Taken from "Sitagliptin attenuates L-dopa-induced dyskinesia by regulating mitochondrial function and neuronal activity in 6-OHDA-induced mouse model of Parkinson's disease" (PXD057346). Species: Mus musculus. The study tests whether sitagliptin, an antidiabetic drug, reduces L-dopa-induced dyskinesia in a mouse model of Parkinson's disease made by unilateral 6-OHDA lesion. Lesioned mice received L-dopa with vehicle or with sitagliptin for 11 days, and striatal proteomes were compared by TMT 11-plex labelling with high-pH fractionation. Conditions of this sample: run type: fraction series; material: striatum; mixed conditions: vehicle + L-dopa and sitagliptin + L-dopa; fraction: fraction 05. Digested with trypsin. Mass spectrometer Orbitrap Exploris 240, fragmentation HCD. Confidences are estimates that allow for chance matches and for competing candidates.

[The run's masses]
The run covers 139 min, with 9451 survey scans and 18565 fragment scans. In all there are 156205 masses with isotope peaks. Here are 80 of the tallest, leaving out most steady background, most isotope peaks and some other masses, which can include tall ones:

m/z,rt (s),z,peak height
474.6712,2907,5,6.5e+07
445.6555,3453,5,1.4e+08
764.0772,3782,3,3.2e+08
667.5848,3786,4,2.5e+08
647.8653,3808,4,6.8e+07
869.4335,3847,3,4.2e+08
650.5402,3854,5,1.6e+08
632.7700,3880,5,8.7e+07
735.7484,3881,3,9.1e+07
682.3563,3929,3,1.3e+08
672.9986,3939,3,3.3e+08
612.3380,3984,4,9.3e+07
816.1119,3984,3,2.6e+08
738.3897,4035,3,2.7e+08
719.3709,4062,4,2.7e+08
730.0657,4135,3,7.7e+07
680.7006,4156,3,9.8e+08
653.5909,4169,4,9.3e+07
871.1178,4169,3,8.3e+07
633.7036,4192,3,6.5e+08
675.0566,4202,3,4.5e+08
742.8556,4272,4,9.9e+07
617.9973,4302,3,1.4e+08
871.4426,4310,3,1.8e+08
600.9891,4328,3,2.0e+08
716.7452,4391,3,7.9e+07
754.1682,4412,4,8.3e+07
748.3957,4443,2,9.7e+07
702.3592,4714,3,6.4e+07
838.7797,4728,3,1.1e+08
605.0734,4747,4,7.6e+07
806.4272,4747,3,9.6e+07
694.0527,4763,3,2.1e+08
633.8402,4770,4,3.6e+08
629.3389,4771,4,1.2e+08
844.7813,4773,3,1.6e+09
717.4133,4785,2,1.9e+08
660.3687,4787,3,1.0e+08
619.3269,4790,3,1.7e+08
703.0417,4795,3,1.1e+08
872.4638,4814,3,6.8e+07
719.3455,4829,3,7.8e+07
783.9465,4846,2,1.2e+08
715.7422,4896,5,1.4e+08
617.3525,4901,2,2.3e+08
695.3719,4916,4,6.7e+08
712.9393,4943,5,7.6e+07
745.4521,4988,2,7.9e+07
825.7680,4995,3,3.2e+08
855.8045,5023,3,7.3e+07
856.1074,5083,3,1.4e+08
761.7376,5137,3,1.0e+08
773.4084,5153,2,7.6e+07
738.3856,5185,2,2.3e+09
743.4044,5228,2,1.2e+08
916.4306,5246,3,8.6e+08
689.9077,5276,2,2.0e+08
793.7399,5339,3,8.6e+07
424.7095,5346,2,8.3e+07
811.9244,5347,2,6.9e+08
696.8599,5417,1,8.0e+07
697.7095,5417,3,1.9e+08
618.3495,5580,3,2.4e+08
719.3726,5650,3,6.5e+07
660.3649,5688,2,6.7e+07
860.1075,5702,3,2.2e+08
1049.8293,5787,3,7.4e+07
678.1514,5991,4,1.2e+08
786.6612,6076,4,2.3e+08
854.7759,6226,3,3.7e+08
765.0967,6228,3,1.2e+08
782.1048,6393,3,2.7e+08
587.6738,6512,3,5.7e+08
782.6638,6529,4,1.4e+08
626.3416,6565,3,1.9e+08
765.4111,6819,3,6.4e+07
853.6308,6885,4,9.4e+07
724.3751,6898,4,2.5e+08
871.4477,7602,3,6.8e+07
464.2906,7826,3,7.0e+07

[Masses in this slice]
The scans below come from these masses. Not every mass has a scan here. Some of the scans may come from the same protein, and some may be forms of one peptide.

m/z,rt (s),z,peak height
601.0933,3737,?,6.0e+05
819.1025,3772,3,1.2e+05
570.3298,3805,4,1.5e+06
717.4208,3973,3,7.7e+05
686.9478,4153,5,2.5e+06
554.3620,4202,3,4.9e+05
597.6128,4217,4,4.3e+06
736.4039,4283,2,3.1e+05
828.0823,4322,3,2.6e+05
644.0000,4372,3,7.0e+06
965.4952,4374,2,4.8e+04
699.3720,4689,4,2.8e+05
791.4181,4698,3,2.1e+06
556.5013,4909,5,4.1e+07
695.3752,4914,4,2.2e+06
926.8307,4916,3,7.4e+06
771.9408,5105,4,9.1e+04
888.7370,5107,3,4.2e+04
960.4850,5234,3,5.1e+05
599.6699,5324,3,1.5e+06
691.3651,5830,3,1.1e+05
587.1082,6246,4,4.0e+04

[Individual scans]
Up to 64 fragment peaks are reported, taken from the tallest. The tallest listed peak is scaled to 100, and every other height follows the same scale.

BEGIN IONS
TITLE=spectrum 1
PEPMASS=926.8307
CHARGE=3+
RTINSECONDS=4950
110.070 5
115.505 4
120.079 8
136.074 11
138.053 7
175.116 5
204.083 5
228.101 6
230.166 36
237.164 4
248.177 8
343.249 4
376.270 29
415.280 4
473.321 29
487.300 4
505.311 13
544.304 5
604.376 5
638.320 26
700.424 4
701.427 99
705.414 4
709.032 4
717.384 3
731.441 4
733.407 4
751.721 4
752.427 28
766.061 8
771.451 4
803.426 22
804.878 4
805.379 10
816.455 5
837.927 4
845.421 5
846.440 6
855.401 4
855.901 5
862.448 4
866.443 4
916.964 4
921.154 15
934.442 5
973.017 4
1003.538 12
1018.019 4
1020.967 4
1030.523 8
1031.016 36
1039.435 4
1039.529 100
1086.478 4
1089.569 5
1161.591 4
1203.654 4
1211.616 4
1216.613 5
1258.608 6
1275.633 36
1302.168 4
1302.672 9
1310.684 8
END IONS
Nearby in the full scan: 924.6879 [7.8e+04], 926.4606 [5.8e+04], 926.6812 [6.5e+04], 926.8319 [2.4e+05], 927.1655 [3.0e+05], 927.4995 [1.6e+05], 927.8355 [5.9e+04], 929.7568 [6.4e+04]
Candidate: [+229.1629]-ARFEELNADLFRGTLDPVEK[+229.1629]
Est. probability: 99%
Source protein: Heat shock cognate 71 kDa protein (Hspa8, P63017)
Peak annotations: [(376.270, "y(1)"), (505.311, "y(2)"), (701.427, "y(4)"), (816.455, "y(5)"), (544.304, "y(8) 2+"), (752.427, "y(11) 2+"), (1161.591, "y(18) 2+"), (733.407, "b(4)"), (862.448, "b(5)"), (1089.569, "b(7)"), (1275.633, "b(9)"), (638.320, "b(9) 2+"), (846.440, "b(12) 2+"), (1039.529, "b(16) 2+"), (487.300, "y(2)-H2O"), (845.421, "b(5)-NH3"), (1258.608, "b(9)-NH3"), (837.927, "b(12)-NH3 2+"), (866.443, "b(13)-NH3 2+"), (916.964, "b(14)-NH3 2+"), (973.017, "b(15)-H2O 2+"), (1030.523, "b(16)-H2O 2+"), (1031.016, "b(16)-NH3 2+"), (705.414, "a(4)"), (921.154, "parent-NH3 3+"), (120.079, "Imm-F"), (230.166, "intact tag")]

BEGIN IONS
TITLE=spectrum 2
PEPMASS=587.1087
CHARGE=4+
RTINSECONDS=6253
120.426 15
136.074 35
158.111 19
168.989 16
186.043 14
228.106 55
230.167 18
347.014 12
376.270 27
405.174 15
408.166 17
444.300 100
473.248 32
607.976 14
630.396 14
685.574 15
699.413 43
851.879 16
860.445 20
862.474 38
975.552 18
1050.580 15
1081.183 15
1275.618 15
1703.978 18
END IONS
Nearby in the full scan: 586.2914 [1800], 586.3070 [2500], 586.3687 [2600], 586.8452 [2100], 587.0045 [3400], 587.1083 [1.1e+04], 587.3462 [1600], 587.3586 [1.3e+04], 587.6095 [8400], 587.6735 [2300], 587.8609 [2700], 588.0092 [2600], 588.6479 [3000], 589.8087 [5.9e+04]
Candidate: [+229.1629]-DQLIYLLEQLPGK[+229.1629]K[+229.1629]
Est. probability: 90%
Source protein: Vacuolar protein sorting-associated protein 33B (Vps33b, P59016)
Peak annotations: [(376.270, "y(1)"), (444.300, "y(4) 2+"), (473.248, "b(2)"), (699.413, "b(4)"), (862.474, "b(5)"), (975.552, "b(6)"), (136.074, "Imm-Y"), (230.167, "intact tag")]

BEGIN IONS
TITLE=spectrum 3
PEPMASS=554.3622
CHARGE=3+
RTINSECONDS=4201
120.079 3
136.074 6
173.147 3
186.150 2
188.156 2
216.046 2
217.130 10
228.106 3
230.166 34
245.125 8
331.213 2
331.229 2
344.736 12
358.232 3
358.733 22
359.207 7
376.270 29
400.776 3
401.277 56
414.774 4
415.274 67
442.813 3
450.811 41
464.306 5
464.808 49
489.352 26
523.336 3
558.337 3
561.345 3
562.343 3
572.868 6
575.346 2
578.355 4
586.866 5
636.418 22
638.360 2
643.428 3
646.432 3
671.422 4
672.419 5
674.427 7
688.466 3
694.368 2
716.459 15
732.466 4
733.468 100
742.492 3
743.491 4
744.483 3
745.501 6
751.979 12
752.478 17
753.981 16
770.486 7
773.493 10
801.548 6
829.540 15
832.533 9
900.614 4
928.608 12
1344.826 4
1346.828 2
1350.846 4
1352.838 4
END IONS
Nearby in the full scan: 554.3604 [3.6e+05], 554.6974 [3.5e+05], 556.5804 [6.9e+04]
Candidate: [+229.1629]-EK[+229.1629]LVPFLK[+229.1629]
Est. probability: 99%
Source protein: Eukaryotic peptide chain release factor GTP-binding subunit ERF3A (Gspt1, Q8R050) (or a close relative)
Peak annotations: [(376.270, "y(1)"), (489.352, "y(2)"), (636.418, "y(3)"), (733.468, "y(4)"), (832.533, "y(5)"), (359.207, "b(1)"), (716.459, "b(2)"), (358.733, "b(2) 2+"), (829.540, "b(3)"), (415.274, "b(3) 2+"), (928.608, "b(4)"), (464.808, "b(4) 2+"), (586.866, "b(6) 2+"), (643.428, "y(7)-NH3 2+"), (578.355, "b(6)-NH3 2+"), (331.213, "a(1)"), (688.466, "a(2)"), (801.548, "a(3)"), (900.614, "a(4)"), (217.130, "internal PF-CO"), (245.125, "internal PF"), (120.079, "Imm-F"), (230.166, "intact tag")]

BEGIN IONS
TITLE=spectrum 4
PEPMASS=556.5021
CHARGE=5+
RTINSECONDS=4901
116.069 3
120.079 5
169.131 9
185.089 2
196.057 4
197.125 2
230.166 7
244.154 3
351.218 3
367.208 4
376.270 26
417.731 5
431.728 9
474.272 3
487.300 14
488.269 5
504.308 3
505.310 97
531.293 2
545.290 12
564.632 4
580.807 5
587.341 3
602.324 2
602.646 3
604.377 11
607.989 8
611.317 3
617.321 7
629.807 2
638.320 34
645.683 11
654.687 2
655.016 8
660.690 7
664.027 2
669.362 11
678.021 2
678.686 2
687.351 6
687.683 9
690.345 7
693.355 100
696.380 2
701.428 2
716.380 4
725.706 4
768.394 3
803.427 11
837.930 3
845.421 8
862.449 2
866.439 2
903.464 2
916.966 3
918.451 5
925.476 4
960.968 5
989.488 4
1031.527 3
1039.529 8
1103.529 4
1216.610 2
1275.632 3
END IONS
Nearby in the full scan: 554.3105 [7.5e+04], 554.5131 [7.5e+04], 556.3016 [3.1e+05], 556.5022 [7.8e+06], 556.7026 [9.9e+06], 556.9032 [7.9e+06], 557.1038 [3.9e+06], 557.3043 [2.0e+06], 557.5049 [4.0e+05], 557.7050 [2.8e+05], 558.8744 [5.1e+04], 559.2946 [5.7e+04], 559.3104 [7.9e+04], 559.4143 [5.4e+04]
Same neutral mass as scan 1, at another charge. Shared peaks include that scan's b(5), b(9), b(9) 2+, b(16) 2+, y(1), y(2) and y(4).
Candidate: [+229.1629]-ARFEELNADLFRGTLDPVEK[+229.1629]
Est. probability: 99%
Source protein: Heat shock cognate 71 kDa protein (Hspa8, P63017)
Peak annotations: [(376.270, "y(1)"), (505.310, "y(2)"), (701.428, "y(4)"), (351.218, "y(4) 2+"), (367.208, "b(4) 2+"), (862.449, "b(5)"), (431.728, "b(5) 2+"), (488.269, "b(6) 2+"), (545.290, "b(7) 2+"), (580.807, "b(8) 2+"), (1275.632, "b(9)"), (638.320, "b(9) 2+"), (768.394, "b(11) 2+"), (564.632, "b(12) 3+"), (925.476, "b(14) 2+"), (617.321, "b(14) 3+"), (655.016, "b(15) 3+"), (1039.529, "b(16) 2+"), (693.355, "b(16) 3+"), (725.706, "b(17) 3+"), (487.300, "y(2)-H2O"), (244.154, "y(2)-H2O 2+"), (587.341, "b(3)-NH3"), (716.380, "b(4)-NH3"), (845.421, "b(5)-NH3"), (629.807, "b(9)-NH3 2+"), (837.930, "b(12)-NH3 2+"), (866.439, "b(13)-NH3 2+"), (916.966, "b(14)-NH3 2+"), (169.131, "internal PV-CO"), (197.125, "internal PV"), (474.272, "internal LFRG"), (120.079, "Imm-F"), (230.166, "intact tag")]

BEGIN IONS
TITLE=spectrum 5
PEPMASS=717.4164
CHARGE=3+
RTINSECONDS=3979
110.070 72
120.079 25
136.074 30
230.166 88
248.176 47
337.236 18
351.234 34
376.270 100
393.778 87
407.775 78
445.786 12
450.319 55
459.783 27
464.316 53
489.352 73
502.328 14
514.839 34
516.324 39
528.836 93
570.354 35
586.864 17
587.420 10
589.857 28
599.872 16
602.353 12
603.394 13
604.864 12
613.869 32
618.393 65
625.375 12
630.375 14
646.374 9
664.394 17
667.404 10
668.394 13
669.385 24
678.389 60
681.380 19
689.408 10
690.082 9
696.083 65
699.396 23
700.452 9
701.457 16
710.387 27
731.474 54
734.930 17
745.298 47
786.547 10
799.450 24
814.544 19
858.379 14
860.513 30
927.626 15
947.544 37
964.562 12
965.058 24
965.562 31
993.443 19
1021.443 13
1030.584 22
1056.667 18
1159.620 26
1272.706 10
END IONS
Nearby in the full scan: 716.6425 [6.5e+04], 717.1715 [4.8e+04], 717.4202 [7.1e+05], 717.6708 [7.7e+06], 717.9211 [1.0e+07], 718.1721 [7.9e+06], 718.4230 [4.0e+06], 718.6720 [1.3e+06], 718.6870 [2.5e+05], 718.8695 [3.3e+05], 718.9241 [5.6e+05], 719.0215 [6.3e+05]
Candidate: [+229.1629]-K[+229.1629]NLIEM[+15.9949]SELEIK[+229.1629]
Est. probability: 99%
Source protein: Sorting nexin-5 (Snx5, Q9D8U8)
Peak annotations: [(376.270, "y(1)"), (489.352, "y(2)"), (618.393, "y(3)"), (731.474, "y(4)"), (860.513, "y(5)"), (947.544, "y(6)"), (587.420, "b(1)"), (701.457, "b(2)"), (351.234, "b(2) 2+"), (814.544, "b(3)"), (407.775, "b(3) 2+"), (927.626, "b(4)"), (464.316, "b(4) 2+"), (1056.667, "b(5)"), (528.836, "b(5) 2+"), (602.353, "b(6) 2+"), (710.387, "b(8) 2+"), (1030.584, "y(7)-CH4SO"), (1159.620, "y(8)-CH4SO"), (1272.706, "y(9)-CH4SO"), (786.547, "a(3)"), (696.083, "parent-CH4SO 3+"), (230.166, "intact tag")]

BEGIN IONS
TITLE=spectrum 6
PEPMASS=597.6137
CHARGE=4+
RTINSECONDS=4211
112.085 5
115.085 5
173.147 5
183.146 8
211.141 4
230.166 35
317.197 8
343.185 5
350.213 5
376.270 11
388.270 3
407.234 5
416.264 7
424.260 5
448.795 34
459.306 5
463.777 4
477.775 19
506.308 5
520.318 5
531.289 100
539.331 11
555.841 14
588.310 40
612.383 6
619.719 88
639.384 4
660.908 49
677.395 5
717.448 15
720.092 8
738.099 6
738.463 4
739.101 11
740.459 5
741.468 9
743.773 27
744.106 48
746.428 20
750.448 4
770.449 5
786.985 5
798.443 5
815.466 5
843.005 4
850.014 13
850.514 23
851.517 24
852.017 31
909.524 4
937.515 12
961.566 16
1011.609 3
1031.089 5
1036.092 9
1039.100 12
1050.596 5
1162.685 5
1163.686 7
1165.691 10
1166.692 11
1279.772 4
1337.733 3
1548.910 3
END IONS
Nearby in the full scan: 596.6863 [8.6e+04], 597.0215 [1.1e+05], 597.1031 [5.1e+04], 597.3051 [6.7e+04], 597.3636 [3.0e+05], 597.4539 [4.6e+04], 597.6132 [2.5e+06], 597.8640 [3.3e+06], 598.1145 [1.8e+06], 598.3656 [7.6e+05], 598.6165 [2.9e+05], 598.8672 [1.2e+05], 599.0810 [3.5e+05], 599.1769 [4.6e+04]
Candidate: [+229.1629]-SVDGPIRLPIVDK[+229.1629]YK[+229.1629]
Est. probability: 99%
Source protein: Eukaryotic peptide chain release factor GTP-binding subunit ERF3A (Gspt1, Q8R050)
Peak annotations: [(376.270, "y(1)"), (539.331, "y(2)"), (448.795, "y(3) 2+"), (1011.609, "y(4)"), (506.308, "y(4) 2+"), (555.841, "y(5) 2+"), (612.383, "y(6) 2+"), (660.908, "y(7) 2+"), (717.448, "y(8) 2+"), (619.719, "y(12) 3+"), (317.197, "b(1)"), (416.264, "b(2)"), (531.289, "b(3)"), (588.310, "b(4)"), (798.443, "b(6)"), (477.775, "b(7) 2+"), (639.384, "b(10) 2+"), (746.428, "b(12) 2+"), (786.985, "y(9)-NH3 2+"), (937.515, "b(7)-NH3"), (1050.596, "b(8)-NH3"), (388.270, "a(2)"), (770.449, "a(6)"), (183.146, "internal PI-CO"), (211.141, "internal PI"), (424.260, "internal GPIR"), (112.085, "Imm-R-NH3"), (230.166, "intact tag")]

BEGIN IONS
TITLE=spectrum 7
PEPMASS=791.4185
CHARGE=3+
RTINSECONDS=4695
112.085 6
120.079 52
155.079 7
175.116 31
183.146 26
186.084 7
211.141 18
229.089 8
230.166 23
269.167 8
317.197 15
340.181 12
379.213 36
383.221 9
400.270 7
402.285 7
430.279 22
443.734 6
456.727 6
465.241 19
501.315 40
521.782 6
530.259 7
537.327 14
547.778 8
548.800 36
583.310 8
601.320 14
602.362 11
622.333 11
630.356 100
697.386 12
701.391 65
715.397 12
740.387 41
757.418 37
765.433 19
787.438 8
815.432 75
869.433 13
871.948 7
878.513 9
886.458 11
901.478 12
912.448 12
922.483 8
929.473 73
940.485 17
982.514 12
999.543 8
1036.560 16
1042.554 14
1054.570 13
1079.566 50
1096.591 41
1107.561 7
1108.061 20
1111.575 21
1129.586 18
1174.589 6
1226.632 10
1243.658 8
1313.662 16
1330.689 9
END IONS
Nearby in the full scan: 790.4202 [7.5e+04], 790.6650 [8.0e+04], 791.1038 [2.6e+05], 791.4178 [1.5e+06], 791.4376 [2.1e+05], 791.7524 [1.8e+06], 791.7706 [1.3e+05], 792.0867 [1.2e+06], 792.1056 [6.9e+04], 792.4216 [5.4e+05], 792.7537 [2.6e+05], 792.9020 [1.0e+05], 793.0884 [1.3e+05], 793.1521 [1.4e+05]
Candidate: [+229.1629]-SLAEANNLSFPLEPLSRER
Est. probability: 99%
Source protein: Cyclin-Y (Ccny, Q8BGU5)
Peak annotations: [(175.116, "y(1)"), (757.418, "y(6)"), (379.213, "y(6) 2+"), (886.458, "y(7)"), (443.734, "y(7) 2+"), (999.543, "y(8)"), (1096.591, "y(9)"), (548.800, "y(9) 2+"), (1243.658, "y(10)"), (622.333, "y(10) 2+"), (1330.689, "y(11)"), (871.948, "y(15) 2+"), (317.197, "b(1)"), (430.279, "b(2)"), (501.315, "b(3)"), (630.356, "b(4)"), (701.391, "b(5)"), (815.432, "b(6)"), (929.473, "b(7)"), (1042.554, "b(8)"), (1129.586, "b(9)"), (530.259, "y(4)-NH3"), (740.387, "y(6)-NH3"), (869.433, "y(7)-NH3"), (982.514, "y(8)-NH3"), (1079.566, "y(9)-NH3"), (1226.632, "y(10)-NH3"), (1313.662, "y(11)-NH3"), (912.448, "b(7)-NH3"), (1111.575, "b(9)-H2O"), (402.285, "a(2)"), (602.362, "a(4)"), (787.438, "a(6)"), (901.478, "a(7)"), (183.146, "internal PL-CO"), (186.084, "internal AN"), (211.141, "internal PL"), (229.089, "internal NN"), (340.181, "internal PLE"), (583.310, "internal PLSRE"), (112.085, "Imm-R-NH3"), (120.079, "Imm-F"), (230.166, "intact tag")]

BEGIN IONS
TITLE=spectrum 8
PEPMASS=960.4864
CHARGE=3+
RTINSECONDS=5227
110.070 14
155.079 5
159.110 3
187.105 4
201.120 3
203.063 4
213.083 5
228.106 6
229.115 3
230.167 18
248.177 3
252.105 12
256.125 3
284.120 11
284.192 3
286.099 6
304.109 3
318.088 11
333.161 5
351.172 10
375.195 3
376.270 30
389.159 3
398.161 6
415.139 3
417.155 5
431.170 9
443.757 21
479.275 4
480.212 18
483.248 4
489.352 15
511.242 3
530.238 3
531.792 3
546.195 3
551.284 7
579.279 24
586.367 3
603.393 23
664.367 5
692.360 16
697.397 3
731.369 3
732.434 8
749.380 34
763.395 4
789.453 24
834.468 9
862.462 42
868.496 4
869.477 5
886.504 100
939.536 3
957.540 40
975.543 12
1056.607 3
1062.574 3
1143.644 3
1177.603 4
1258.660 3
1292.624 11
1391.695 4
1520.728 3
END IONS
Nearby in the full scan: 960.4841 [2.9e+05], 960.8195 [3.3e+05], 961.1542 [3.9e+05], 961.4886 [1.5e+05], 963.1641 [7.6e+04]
Candidate: HNVEVLGILSDDVETDSVAPGENLK[+229.1629]
Est. probability: 99%
Source protein: Eukaryotic peptide chain release factor GTP-binding subunit ERF3A (Gspt1, Q8R050)
Peak annotations: [(376.270, "y(1)"), (489.352, "y(2)"), (603.393, "y(3)"), (732.434, "y(4)"), (789.453, "y(5)"), (886.504, "y(6)"), (443.757, "y(6) 2+"), (957.540, "y(7)"), (479.275, "y(7) 2+"), (1056.607, "y(8)"), (1143.644, "y(9)"), (1258.660, "y(10)"), (252.105, "b(2)"), (351.172, "b(3)"), (480.212, "b(4)"), (579.279, "b(5)"), (692.360, "b(6)"), (749.380, "b(7)"), (375.195, "b(7) 2+"), (862.462, "b(8)"), (975.543, "b(9)"), (1062.574, "b(10)"), (531.792, "b(10) 2+"), (1177.603, "b(11)"), (1292.624, "b(12)"), (1391.695, "b(13)"), (1520.728, "b(14)"), (586.367, "y(3)-NH3"), (868.496, "y(6)-H2O"), (869.477, "y(6)-NH3"), (939.536, "y(7)-H2O"), (333.161, "b(3)-H2O"), (731.369, "b(7)-H2O"), (551.284, "a(5)"), (664.367, "a(6)"), (834.468, "a(8)"), (155.079, "internal PG"), (159.110, "internal SV-CO"), (187.105, "internal SV"), (201.120, "internal LS"), (203.063, "internal SD"), (229.115, "internal VE"), (284.120, "internal PGE"), (284.192, "internal LGI"), (286.099, "internal TDS-H2O"), (304.109, "internal TDS"), (318.088, "internal SDD"), (398.161, "internal PGEN"), (417.155, "internal SDDV"), (431.170, "internal LSDD"), (511.242, "internal PGENL"), (110.070, "Imm-H"), (230.167, "intact tag")]

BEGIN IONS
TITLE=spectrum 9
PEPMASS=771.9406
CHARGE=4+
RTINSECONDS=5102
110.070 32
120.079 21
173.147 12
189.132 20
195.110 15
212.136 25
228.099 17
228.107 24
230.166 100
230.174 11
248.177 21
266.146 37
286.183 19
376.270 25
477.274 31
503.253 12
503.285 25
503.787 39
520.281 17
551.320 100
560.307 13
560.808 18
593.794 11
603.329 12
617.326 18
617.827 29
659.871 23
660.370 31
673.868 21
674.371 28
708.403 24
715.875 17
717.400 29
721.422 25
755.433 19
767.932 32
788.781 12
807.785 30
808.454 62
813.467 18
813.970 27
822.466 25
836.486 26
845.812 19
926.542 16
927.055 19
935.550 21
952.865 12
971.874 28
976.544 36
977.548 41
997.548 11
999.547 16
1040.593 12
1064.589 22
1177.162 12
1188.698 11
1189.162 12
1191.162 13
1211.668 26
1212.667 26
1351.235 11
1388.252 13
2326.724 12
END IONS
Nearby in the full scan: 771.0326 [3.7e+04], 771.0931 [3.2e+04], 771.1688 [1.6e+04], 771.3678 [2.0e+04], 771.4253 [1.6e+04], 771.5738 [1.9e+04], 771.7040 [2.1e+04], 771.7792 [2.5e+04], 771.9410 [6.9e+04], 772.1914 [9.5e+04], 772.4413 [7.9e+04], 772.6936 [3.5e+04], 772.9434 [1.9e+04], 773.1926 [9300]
Candidate: [+229.1629]-AMTK[+229.1629]DNNLLGK[+229.1629]FELTGIPPAPR[+14.0157]
Est. probability: 90%
Source protein: Heat shock cognate 71 kDa protein (Hspa8, P63017)
Peak annotations: [(189.132, "y(1)"), (286.183, "y(2)"), (551.320, "y(5)"), (721.422, "y(7)"), (822.466, "y(8)"), (935.550, "y(9)"), (1064.589, "y(10)"), (1211.668, "y(11)"), (813.467, "y(13) 2+"), (1040.593, "y(17) 2+"), (503.285, "b(5) 2+"), (560.307, "b(6) 2+"), (617.326, "b(7) 2+"), (673.868, "b(8) 2+"), (717.400, "b(13) 3+"), (788.781, "b(15) 3+"), (807.785, "b(16) 3+"), (266.146, "internal PPA"), (120.079, "Imm-F"), (230.166, "intact tag"), (674.371, "b(8) 2+ 13C"), (813.970, "y(13) 2+ 13C"), (1212.667, "y(11) 13C")]

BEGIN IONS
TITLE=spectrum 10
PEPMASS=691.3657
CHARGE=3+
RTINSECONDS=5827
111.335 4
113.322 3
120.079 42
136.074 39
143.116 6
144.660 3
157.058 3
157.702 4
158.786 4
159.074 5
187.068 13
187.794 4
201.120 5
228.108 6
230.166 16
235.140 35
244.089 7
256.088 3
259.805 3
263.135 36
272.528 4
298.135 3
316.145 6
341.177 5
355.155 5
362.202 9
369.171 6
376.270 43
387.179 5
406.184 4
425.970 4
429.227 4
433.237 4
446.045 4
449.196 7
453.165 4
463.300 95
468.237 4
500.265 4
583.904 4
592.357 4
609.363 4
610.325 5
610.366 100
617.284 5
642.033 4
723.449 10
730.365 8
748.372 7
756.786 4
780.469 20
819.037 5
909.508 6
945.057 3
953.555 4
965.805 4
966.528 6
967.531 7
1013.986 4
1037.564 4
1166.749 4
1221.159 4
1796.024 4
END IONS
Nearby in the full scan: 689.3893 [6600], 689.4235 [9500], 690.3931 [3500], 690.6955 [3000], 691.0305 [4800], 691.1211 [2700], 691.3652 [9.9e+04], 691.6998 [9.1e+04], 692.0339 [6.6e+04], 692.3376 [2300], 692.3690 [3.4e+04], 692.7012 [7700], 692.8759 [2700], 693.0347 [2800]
Candidate: VYVADSLISSAGEGLFSK[+229.1629]
Est. probability: 99%
Source protein: Histone-lysine N-methyltransferase SETD7 (Setd7, Q8VHL1)
Peak annotations: [(376.270, "y(1)"), (463.300, "y(2)"), (610.366, "y(3)"), (723.449, "y(4)"), (780.469, "y(5)"), (909.508, "y(6)"), (966.528, "y(7)"), (1037.564, "y(8)"), (263.135, "b(2)"), (362.202, "b(3)"), (433.237, "b(4)"), (748.372, "b(7)"), (592.357, "y(3)-H2O"), (617.284, "b(6)-H2O"), (730.365, "b(7)-H2O"), (235.140, "a(2)"), (159.074, "internal SA"), (187.068, "internal AD"), (201.120, "internal SL"), (244.089, "internal GEG"), (298.135, "internal DSL-H2O"), (316.145, "internal DSL"), (387.179, "internal ADSL"), (429.227, "internal DSLI"), (449.196, "internal YVAD"), (120.079, "Imm-F"), (136.074, "Imm-Y"), (230.166, "intact tag"), (967.531, "y(7) 13C")]

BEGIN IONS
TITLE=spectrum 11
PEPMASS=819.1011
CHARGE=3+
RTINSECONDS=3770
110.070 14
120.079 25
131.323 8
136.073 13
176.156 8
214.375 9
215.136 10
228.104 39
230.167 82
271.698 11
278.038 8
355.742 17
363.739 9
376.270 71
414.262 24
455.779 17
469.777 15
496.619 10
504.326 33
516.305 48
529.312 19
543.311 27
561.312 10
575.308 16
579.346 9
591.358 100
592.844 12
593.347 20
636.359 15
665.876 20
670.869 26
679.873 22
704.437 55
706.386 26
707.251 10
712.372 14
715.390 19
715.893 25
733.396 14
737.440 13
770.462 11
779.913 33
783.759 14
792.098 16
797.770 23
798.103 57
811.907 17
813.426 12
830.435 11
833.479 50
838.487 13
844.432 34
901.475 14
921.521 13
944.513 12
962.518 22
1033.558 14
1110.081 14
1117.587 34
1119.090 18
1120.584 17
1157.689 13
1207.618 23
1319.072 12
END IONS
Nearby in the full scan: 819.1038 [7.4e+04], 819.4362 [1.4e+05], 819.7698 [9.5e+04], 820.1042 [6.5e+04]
Candidate: [+229.1629]-LARPSTM[+15.9949]FVSSAEELSQK[+229.1629]
Est. probability: 99%
Source protein: Serine-rich coiled-coil domain-containing protein 2 (Ccser2, Q3UHI0)
Peak annotations: [(376.270, "y(1)"), (504.326, "y(2)"), (591.358, "y(3)"), (704.437, "y(4)"), (833.479, "y(5)"), (962.518, "y(6)"), (1033.558, "y(7)"), (1120.584, "y(8)"), (1207.618, "y(9)"), (575.308, "b(8) 2+"), (811.907, "b(13) 2+"), (944.513, "y(6)-H2O"), (737.440, "b(5)-NH3"), (838.487, "b(6)-NH3"), (797.770, "parent-CH4SO 3+"), (813.426, "parent-NH3 3+"), (120.079, "Imm-F"), (230.167, "intact tag"), (798.103, "parent-CH4SO 3+ 13C")]

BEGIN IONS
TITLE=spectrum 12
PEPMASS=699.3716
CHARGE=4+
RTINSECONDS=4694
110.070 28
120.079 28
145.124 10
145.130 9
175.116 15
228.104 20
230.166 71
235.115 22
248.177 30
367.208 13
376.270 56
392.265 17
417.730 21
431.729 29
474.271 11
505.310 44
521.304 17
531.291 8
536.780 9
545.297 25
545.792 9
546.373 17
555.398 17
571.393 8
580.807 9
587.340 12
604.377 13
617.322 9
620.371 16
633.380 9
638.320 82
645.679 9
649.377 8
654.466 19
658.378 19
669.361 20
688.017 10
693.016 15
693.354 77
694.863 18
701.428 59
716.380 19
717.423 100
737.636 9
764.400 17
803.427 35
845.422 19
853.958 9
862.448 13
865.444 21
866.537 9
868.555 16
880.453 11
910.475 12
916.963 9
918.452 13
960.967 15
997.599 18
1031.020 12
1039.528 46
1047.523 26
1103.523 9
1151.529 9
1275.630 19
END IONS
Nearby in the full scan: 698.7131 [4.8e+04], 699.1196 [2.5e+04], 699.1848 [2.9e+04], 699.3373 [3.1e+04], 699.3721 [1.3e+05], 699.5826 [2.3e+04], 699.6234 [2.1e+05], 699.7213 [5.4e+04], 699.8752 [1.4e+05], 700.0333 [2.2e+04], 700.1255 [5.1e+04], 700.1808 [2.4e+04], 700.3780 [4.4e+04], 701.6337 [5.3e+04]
Compared with scan 4, the neutral mass is about 15.98 Da heavier. The peaks in common include scan 4's b(8) 2+, b(9), b(9) 2+, b(14) 3+, b(16) 2+, b(16) 3+, y(1) and y(2). Moved by the same mass: that scan's y(4) to 717.423.
Candidate: [+229.1629]-ARFEELNADLFRGTLDP[+15.9949]VEK[+229.1629]
Est. probability: 55%
Other contenders: other [45%]
Source protein: Heat shock cognate 71 kDa protein (Hspa8, P63017), if the peptide is right
Peak annotations: [(376.270, "y(1)"), (505.310, "y(2)"), (717.423, "y(4)"), (910.475, "y(14) 2+"), (367.208, "b(4) 2+"), (862.448, "b(5)"), (431.729, "b(5) 2+"), (580.807, "b(8) 2+"), (1275.630, "b(9)"), (638.320, "b(9) 2+"), (694.863, "b(10) 2+"), (617.322, "b(14) 3+"), (1039.528, "b(16) 2+"), (693.354, "b(16) 3+"), (587.340, "b(3)-NH3"), (716.380, "b(4)-NH3"), (845.422, "b(5)-NH3"), (536.780, "b(7)-NH3 2+"), (916.963, "b(14)-NH3 2+"), (1031.020, "b(16)-NH3 2+"), (120.079, "Imm-F"), (230.166, "intact tag")]

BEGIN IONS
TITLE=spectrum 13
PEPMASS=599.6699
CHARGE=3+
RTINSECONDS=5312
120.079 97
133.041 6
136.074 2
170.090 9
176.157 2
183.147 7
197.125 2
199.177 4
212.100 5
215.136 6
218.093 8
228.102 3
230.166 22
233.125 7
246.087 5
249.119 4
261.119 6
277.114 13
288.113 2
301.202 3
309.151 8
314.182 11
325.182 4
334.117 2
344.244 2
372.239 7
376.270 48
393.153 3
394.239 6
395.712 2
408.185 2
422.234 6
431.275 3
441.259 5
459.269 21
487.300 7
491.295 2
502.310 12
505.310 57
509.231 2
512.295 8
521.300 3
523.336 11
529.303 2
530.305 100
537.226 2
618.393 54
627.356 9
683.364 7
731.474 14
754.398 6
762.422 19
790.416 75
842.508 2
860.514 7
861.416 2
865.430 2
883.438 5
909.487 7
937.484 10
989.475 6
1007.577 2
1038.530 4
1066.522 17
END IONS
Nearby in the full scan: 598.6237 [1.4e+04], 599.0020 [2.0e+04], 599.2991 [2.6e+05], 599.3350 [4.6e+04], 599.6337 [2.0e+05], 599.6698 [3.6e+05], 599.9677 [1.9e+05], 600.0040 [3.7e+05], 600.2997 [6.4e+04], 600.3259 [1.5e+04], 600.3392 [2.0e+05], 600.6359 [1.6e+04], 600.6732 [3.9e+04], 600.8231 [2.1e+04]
Candidate: [+229.1629]-AASAPYFEILEK[+229.1629]
Est. probability: 99%
Source protein: Gamma-tubulin complex component 2 (Tubgcp2, Q921G8)
Peak annotations: [(376.270, "y(1)"), (505.310, "y(2)"), (618.393, "y(3)"), (731.474, "y(4)"), (860.514, "y(5)"), (1007.577, "y(6)"), (301.202, "b(1)"), (372.239, "b(2)"), (459.269, "b(3)"), (530.305, "b(4)"), (627.356, "b(5)"), (790.416, "b(6)"), (937.484, "b(7)"), (1066.522, "b(8)"), (487.300, "y(2)-H2O"), (842.508, "y(5)-H2O"), (441.259, "b(3)-H2O"), (512.295, "b(4)-H2O"), (344.244, "a(2)"), (431.275, "a(3)"), (502.310, "a(4)"), (762.422, "a(6)"), (909.487, "a(7)"), (1038.530, "a(8)"), (233.125, "internal PY-CO"), (249.119, "internal FE-CO"), (261.119, "internal PY"), (277.114, "internal FE"), (408.185, "internal PYF"), (537.226, "internal PYFE"), (120.079, "Imm-F"), (136.074, "Imm-Y"), (230.166, "intact tag")]

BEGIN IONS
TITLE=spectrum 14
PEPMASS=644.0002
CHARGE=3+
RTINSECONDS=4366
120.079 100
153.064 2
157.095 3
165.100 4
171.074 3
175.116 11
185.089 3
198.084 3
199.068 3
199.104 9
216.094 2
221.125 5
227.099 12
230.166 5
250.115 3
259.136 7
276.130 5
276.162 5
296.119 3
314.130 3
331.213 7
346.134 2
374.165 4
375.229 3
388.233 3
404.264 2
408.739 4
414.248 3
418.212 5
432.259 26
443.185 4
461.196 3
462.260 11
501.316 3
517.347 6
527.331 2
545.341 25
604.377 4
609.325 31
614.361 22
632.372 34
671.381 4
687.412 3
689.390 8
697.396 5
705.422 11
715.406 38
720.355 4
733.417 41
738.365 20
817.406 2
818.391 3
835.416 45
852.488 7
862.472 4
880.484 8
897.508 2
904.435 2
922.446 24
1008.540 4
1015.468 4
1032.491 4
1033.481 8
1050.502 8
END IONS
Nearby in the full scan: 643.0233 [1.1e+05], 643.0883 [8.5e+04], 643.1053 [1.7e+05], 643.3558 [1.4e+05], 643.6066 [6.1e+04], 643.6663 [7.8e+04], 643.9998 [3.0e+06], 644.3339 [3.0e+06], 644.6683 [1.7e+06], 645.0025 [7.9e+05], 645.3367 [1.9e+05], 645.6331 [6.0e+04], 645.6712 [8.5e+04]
Candidate: [+229.1629]-TTLSTFQSPEFSVTR
Est. probability: 99%
Source protein: Sorting nexin-5 (Snx5, Q9D8U8)
Peak annotations: [(175.116, "y(1)"), (276.162, "y(2)"), (375.229, "y(3)"), (462.260, "y(4)"), (609.325, "y(5)"), (738.365, "y(6)"), (835.416, "y(7)"), (418.212, "y(7) 2+"), (922.446, "y(8)"), (1050.502, "y(9)"), (331.213, "b(1)"), (432.259, "b(2)"), (545.341, "b(3)"), (632.372, "b(4)"), (733.417, "b(5)"), (880.484, "b(6)"), (1008.540, "b(7)"), (259.136, "y(2)-NH3"), (720.355, "y(6)-H2O"), (817.406, "y(7)-H2O"), (818.391, "y(7)-NH3"), (904.435, "y(8)-H2O"), (1032.491, "y(9)-H2O"), (1033.481, "y(9)-NH3"), (414.248, "b(2)-H2O"), (527.331, "b(3)-H2O"), (614.361, "b(4)-H2O"), (715.406, "b(5)-H2O"), (862.472, "b(6)-H2O"), (404.264, "a(2)"), (517.347, "a(3)"), (604.377, "a(4)"), (705.422, "a(5)"), (852.488, "a(6)"), (157.095, "internal SP-CO"), (185.089, "internal SP"), (198.084, "internal QS-H2O"), (199.104, "internal PE-CO"), (216.094, "internal QS"), (227.099, "internal PE"), (276.130, "internal FQ"), (296.119, "internal SPE-H2O"), (314.130, "internal SPE"), (374.165, "internal PEF"), (461.196, "internal SPEF"), (120.079, "Imm-F"), (230.166, "intact tag")]

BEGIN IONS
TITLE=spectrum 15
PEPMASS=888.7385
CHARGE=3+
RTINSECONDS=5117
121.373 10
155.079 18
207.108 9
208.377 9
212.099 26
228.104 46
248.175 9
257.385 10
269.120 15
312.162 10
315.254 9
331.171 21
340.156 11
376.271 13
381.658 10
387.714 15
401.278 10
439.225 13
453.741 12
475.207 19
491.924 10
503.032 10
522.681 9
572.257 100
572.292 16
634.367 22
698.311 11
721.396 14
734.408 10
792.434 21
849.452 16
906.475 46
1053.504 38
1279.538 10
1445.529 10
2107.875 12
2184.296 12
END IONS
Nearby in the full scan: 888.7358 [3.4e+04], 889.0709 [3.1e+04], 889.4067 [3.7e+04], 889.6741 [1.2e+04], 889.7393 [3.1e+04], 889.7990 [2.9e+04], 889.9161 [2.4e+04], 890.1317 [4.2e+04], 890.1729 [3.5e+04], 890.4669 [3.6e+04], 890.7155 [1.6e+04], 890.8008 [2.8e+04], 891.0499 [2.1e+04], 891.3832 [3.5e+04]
Candidate: [+229.1629]-LYQSAGGM[+15.9949]PGGMPGGFPGGGAPPSGGAS
Est. probability: 90%
Source protein: Heat shock cognate 71 kDa protein (Hspa8, P63017)
Peak annotations: [(475.207, "y(6)"), (572.257, "y(7)"), (634.367, "b(3)"), (721.396, "b(4)"), (792.434, "b(5)"), (849.452, "b(6)"), (906.475, "b(7)"), (1053.504, "b(8)"), (315.254, "a(1)"), (155.079, "internal PG"), (212.099, "internal PGG"), (269.120, "internal PGGG"), (340.156, "internal PGGGA")]

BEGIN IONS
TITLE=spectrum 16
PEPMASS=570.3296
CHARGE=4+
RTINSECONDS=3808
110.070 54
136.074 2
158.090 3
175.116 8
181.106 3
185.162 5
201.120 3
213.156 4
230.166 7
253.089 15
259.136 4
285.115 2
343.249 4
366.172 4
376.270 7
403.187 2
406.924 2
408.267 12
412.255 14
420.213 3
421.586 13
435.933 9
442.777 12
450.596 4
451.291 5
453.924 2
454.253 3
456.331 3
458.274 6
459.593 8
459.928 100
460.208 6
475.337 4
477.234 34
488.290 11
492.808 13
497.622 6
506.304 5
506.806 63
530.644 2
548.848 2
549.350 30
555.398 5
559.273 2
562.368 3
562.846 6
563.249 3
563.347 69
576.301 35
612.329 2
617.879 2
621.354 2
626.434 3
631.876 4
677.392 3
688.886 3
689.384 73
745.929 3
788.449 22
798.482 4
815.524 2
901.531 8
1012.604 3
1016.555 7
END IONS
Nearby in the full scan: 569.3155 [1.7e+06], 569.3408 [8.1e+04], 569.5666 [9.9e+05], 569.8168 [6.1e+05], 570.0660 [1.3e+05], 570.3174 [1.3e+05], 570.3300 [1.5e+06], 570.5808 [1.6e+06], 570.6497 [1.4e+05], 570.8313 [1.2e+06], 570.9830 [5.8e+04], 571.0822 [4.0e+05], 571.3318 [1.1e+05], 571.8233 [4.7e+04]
Candidate: no confident match

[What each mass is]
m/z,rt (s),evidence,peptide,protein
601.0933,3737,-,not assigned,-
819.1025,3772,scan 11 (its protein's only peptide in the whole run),[+229.1629]-LARPSTM[+15.9949]FVSSAEELSQK[+229.1629],Ccser2 (rests on one peptide)
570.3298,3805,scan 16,not assigned,-
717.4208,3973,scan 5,[+229.1629]-K[+229.1629]NLIEM[+15.9949]SELEIK[+229.1629],Snx5
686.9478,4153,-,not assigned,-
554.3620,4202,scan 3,[+229.1629]-EK[+229.1629]LVPFLK[+229.1629],Gspt1 (or a close relative)
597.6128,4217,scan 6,[+229.1629]-SVDGPIRLPIVDK[+229.1629]YK[+229.1629],Gspt1
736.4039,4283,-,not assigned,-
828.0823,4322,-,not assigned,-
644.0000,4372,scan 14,[+229.1629]-TTLSTFQSPEFSVTR,Snx5
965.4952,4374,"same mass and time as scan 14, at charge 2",[+229.1629]-TTLSTFQSPEFSVTR,Snx5
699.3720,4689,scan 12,[+229.1629]-ARFEELNADLFRGTLDP[+15.9949]VEK[+229.1629] (uncertain),"Hspa8, if the peptide is right"
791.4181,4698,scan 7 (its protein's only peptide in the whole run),[+229.1629]-SLAEANNLSFPLEPLSRER,Ccny (rests on one peptide)
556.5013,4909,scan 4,[+229.1629]-ARFEELNADLFRGTLDPVEK[+229.1629],Hspa8
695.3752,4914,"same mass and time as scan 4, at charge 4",[+229.1629]-ARFEELNADLFRGTLDPVEK[+229.1629],Hspa8
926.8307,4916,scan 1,[+229.1629]-ARFEELNADLFRGTLDPVEK[+229.1629],Hspa8
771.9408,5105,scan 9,[+229.1629]-AMTK[+229.1629]DNNLLGK[+229.1629]FELTGIPPAPR[+14.0157],Hspa8
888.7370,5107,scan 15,[+229.1629]-LYQSAGGM[+15.9949]PGGMPGGFPGGGAPPSGGAS,Hspa8
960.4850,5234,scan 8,HNVEVLGILSDDVETDSVAPGENLK[+229.1629],Gspt1
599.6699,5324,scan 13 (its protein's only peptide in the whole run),[+229.1629]-AASAPYFEILEK[+229.1629],Tubgcp2 (rests on one peptide)
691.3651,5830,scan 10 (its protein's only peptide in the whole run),VYVADSLISSAGEGLFSK[+229.1629],Setd7 (rests on one peptide)
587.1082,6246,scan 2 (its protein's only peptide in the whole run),[+229.1629]-DQLIYLLEQLPGK[+229.1629]K[+229.1629],Vps33b (rests on one peptide)

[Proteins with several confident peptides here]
- Scans 1, 4, 9 and 15: 3 peptides of Heat shock cognate 71 kDa protein (Hspa8, P63017). These scans cover residues 300-319, 448-469 and 610-637 of its 646 residues. Scan 12 may belong here too.
- Scans 3, 6 and 8: 3 peptides of Eukaryotic peptide chain release factor GTP-binding subunit ERF3A (Gspt1, Q8R050). These scans cover residues 376-383, 434-448 and 476-500 of its 636 residues. 1 of the peptides could also come from a close relative.
- Scans 5 and 14: 2 peptides of Sorting nexin-5 (Snx5, Q9D8U8). These scans cover residues 53-67 and 374-385 of its 404 residues.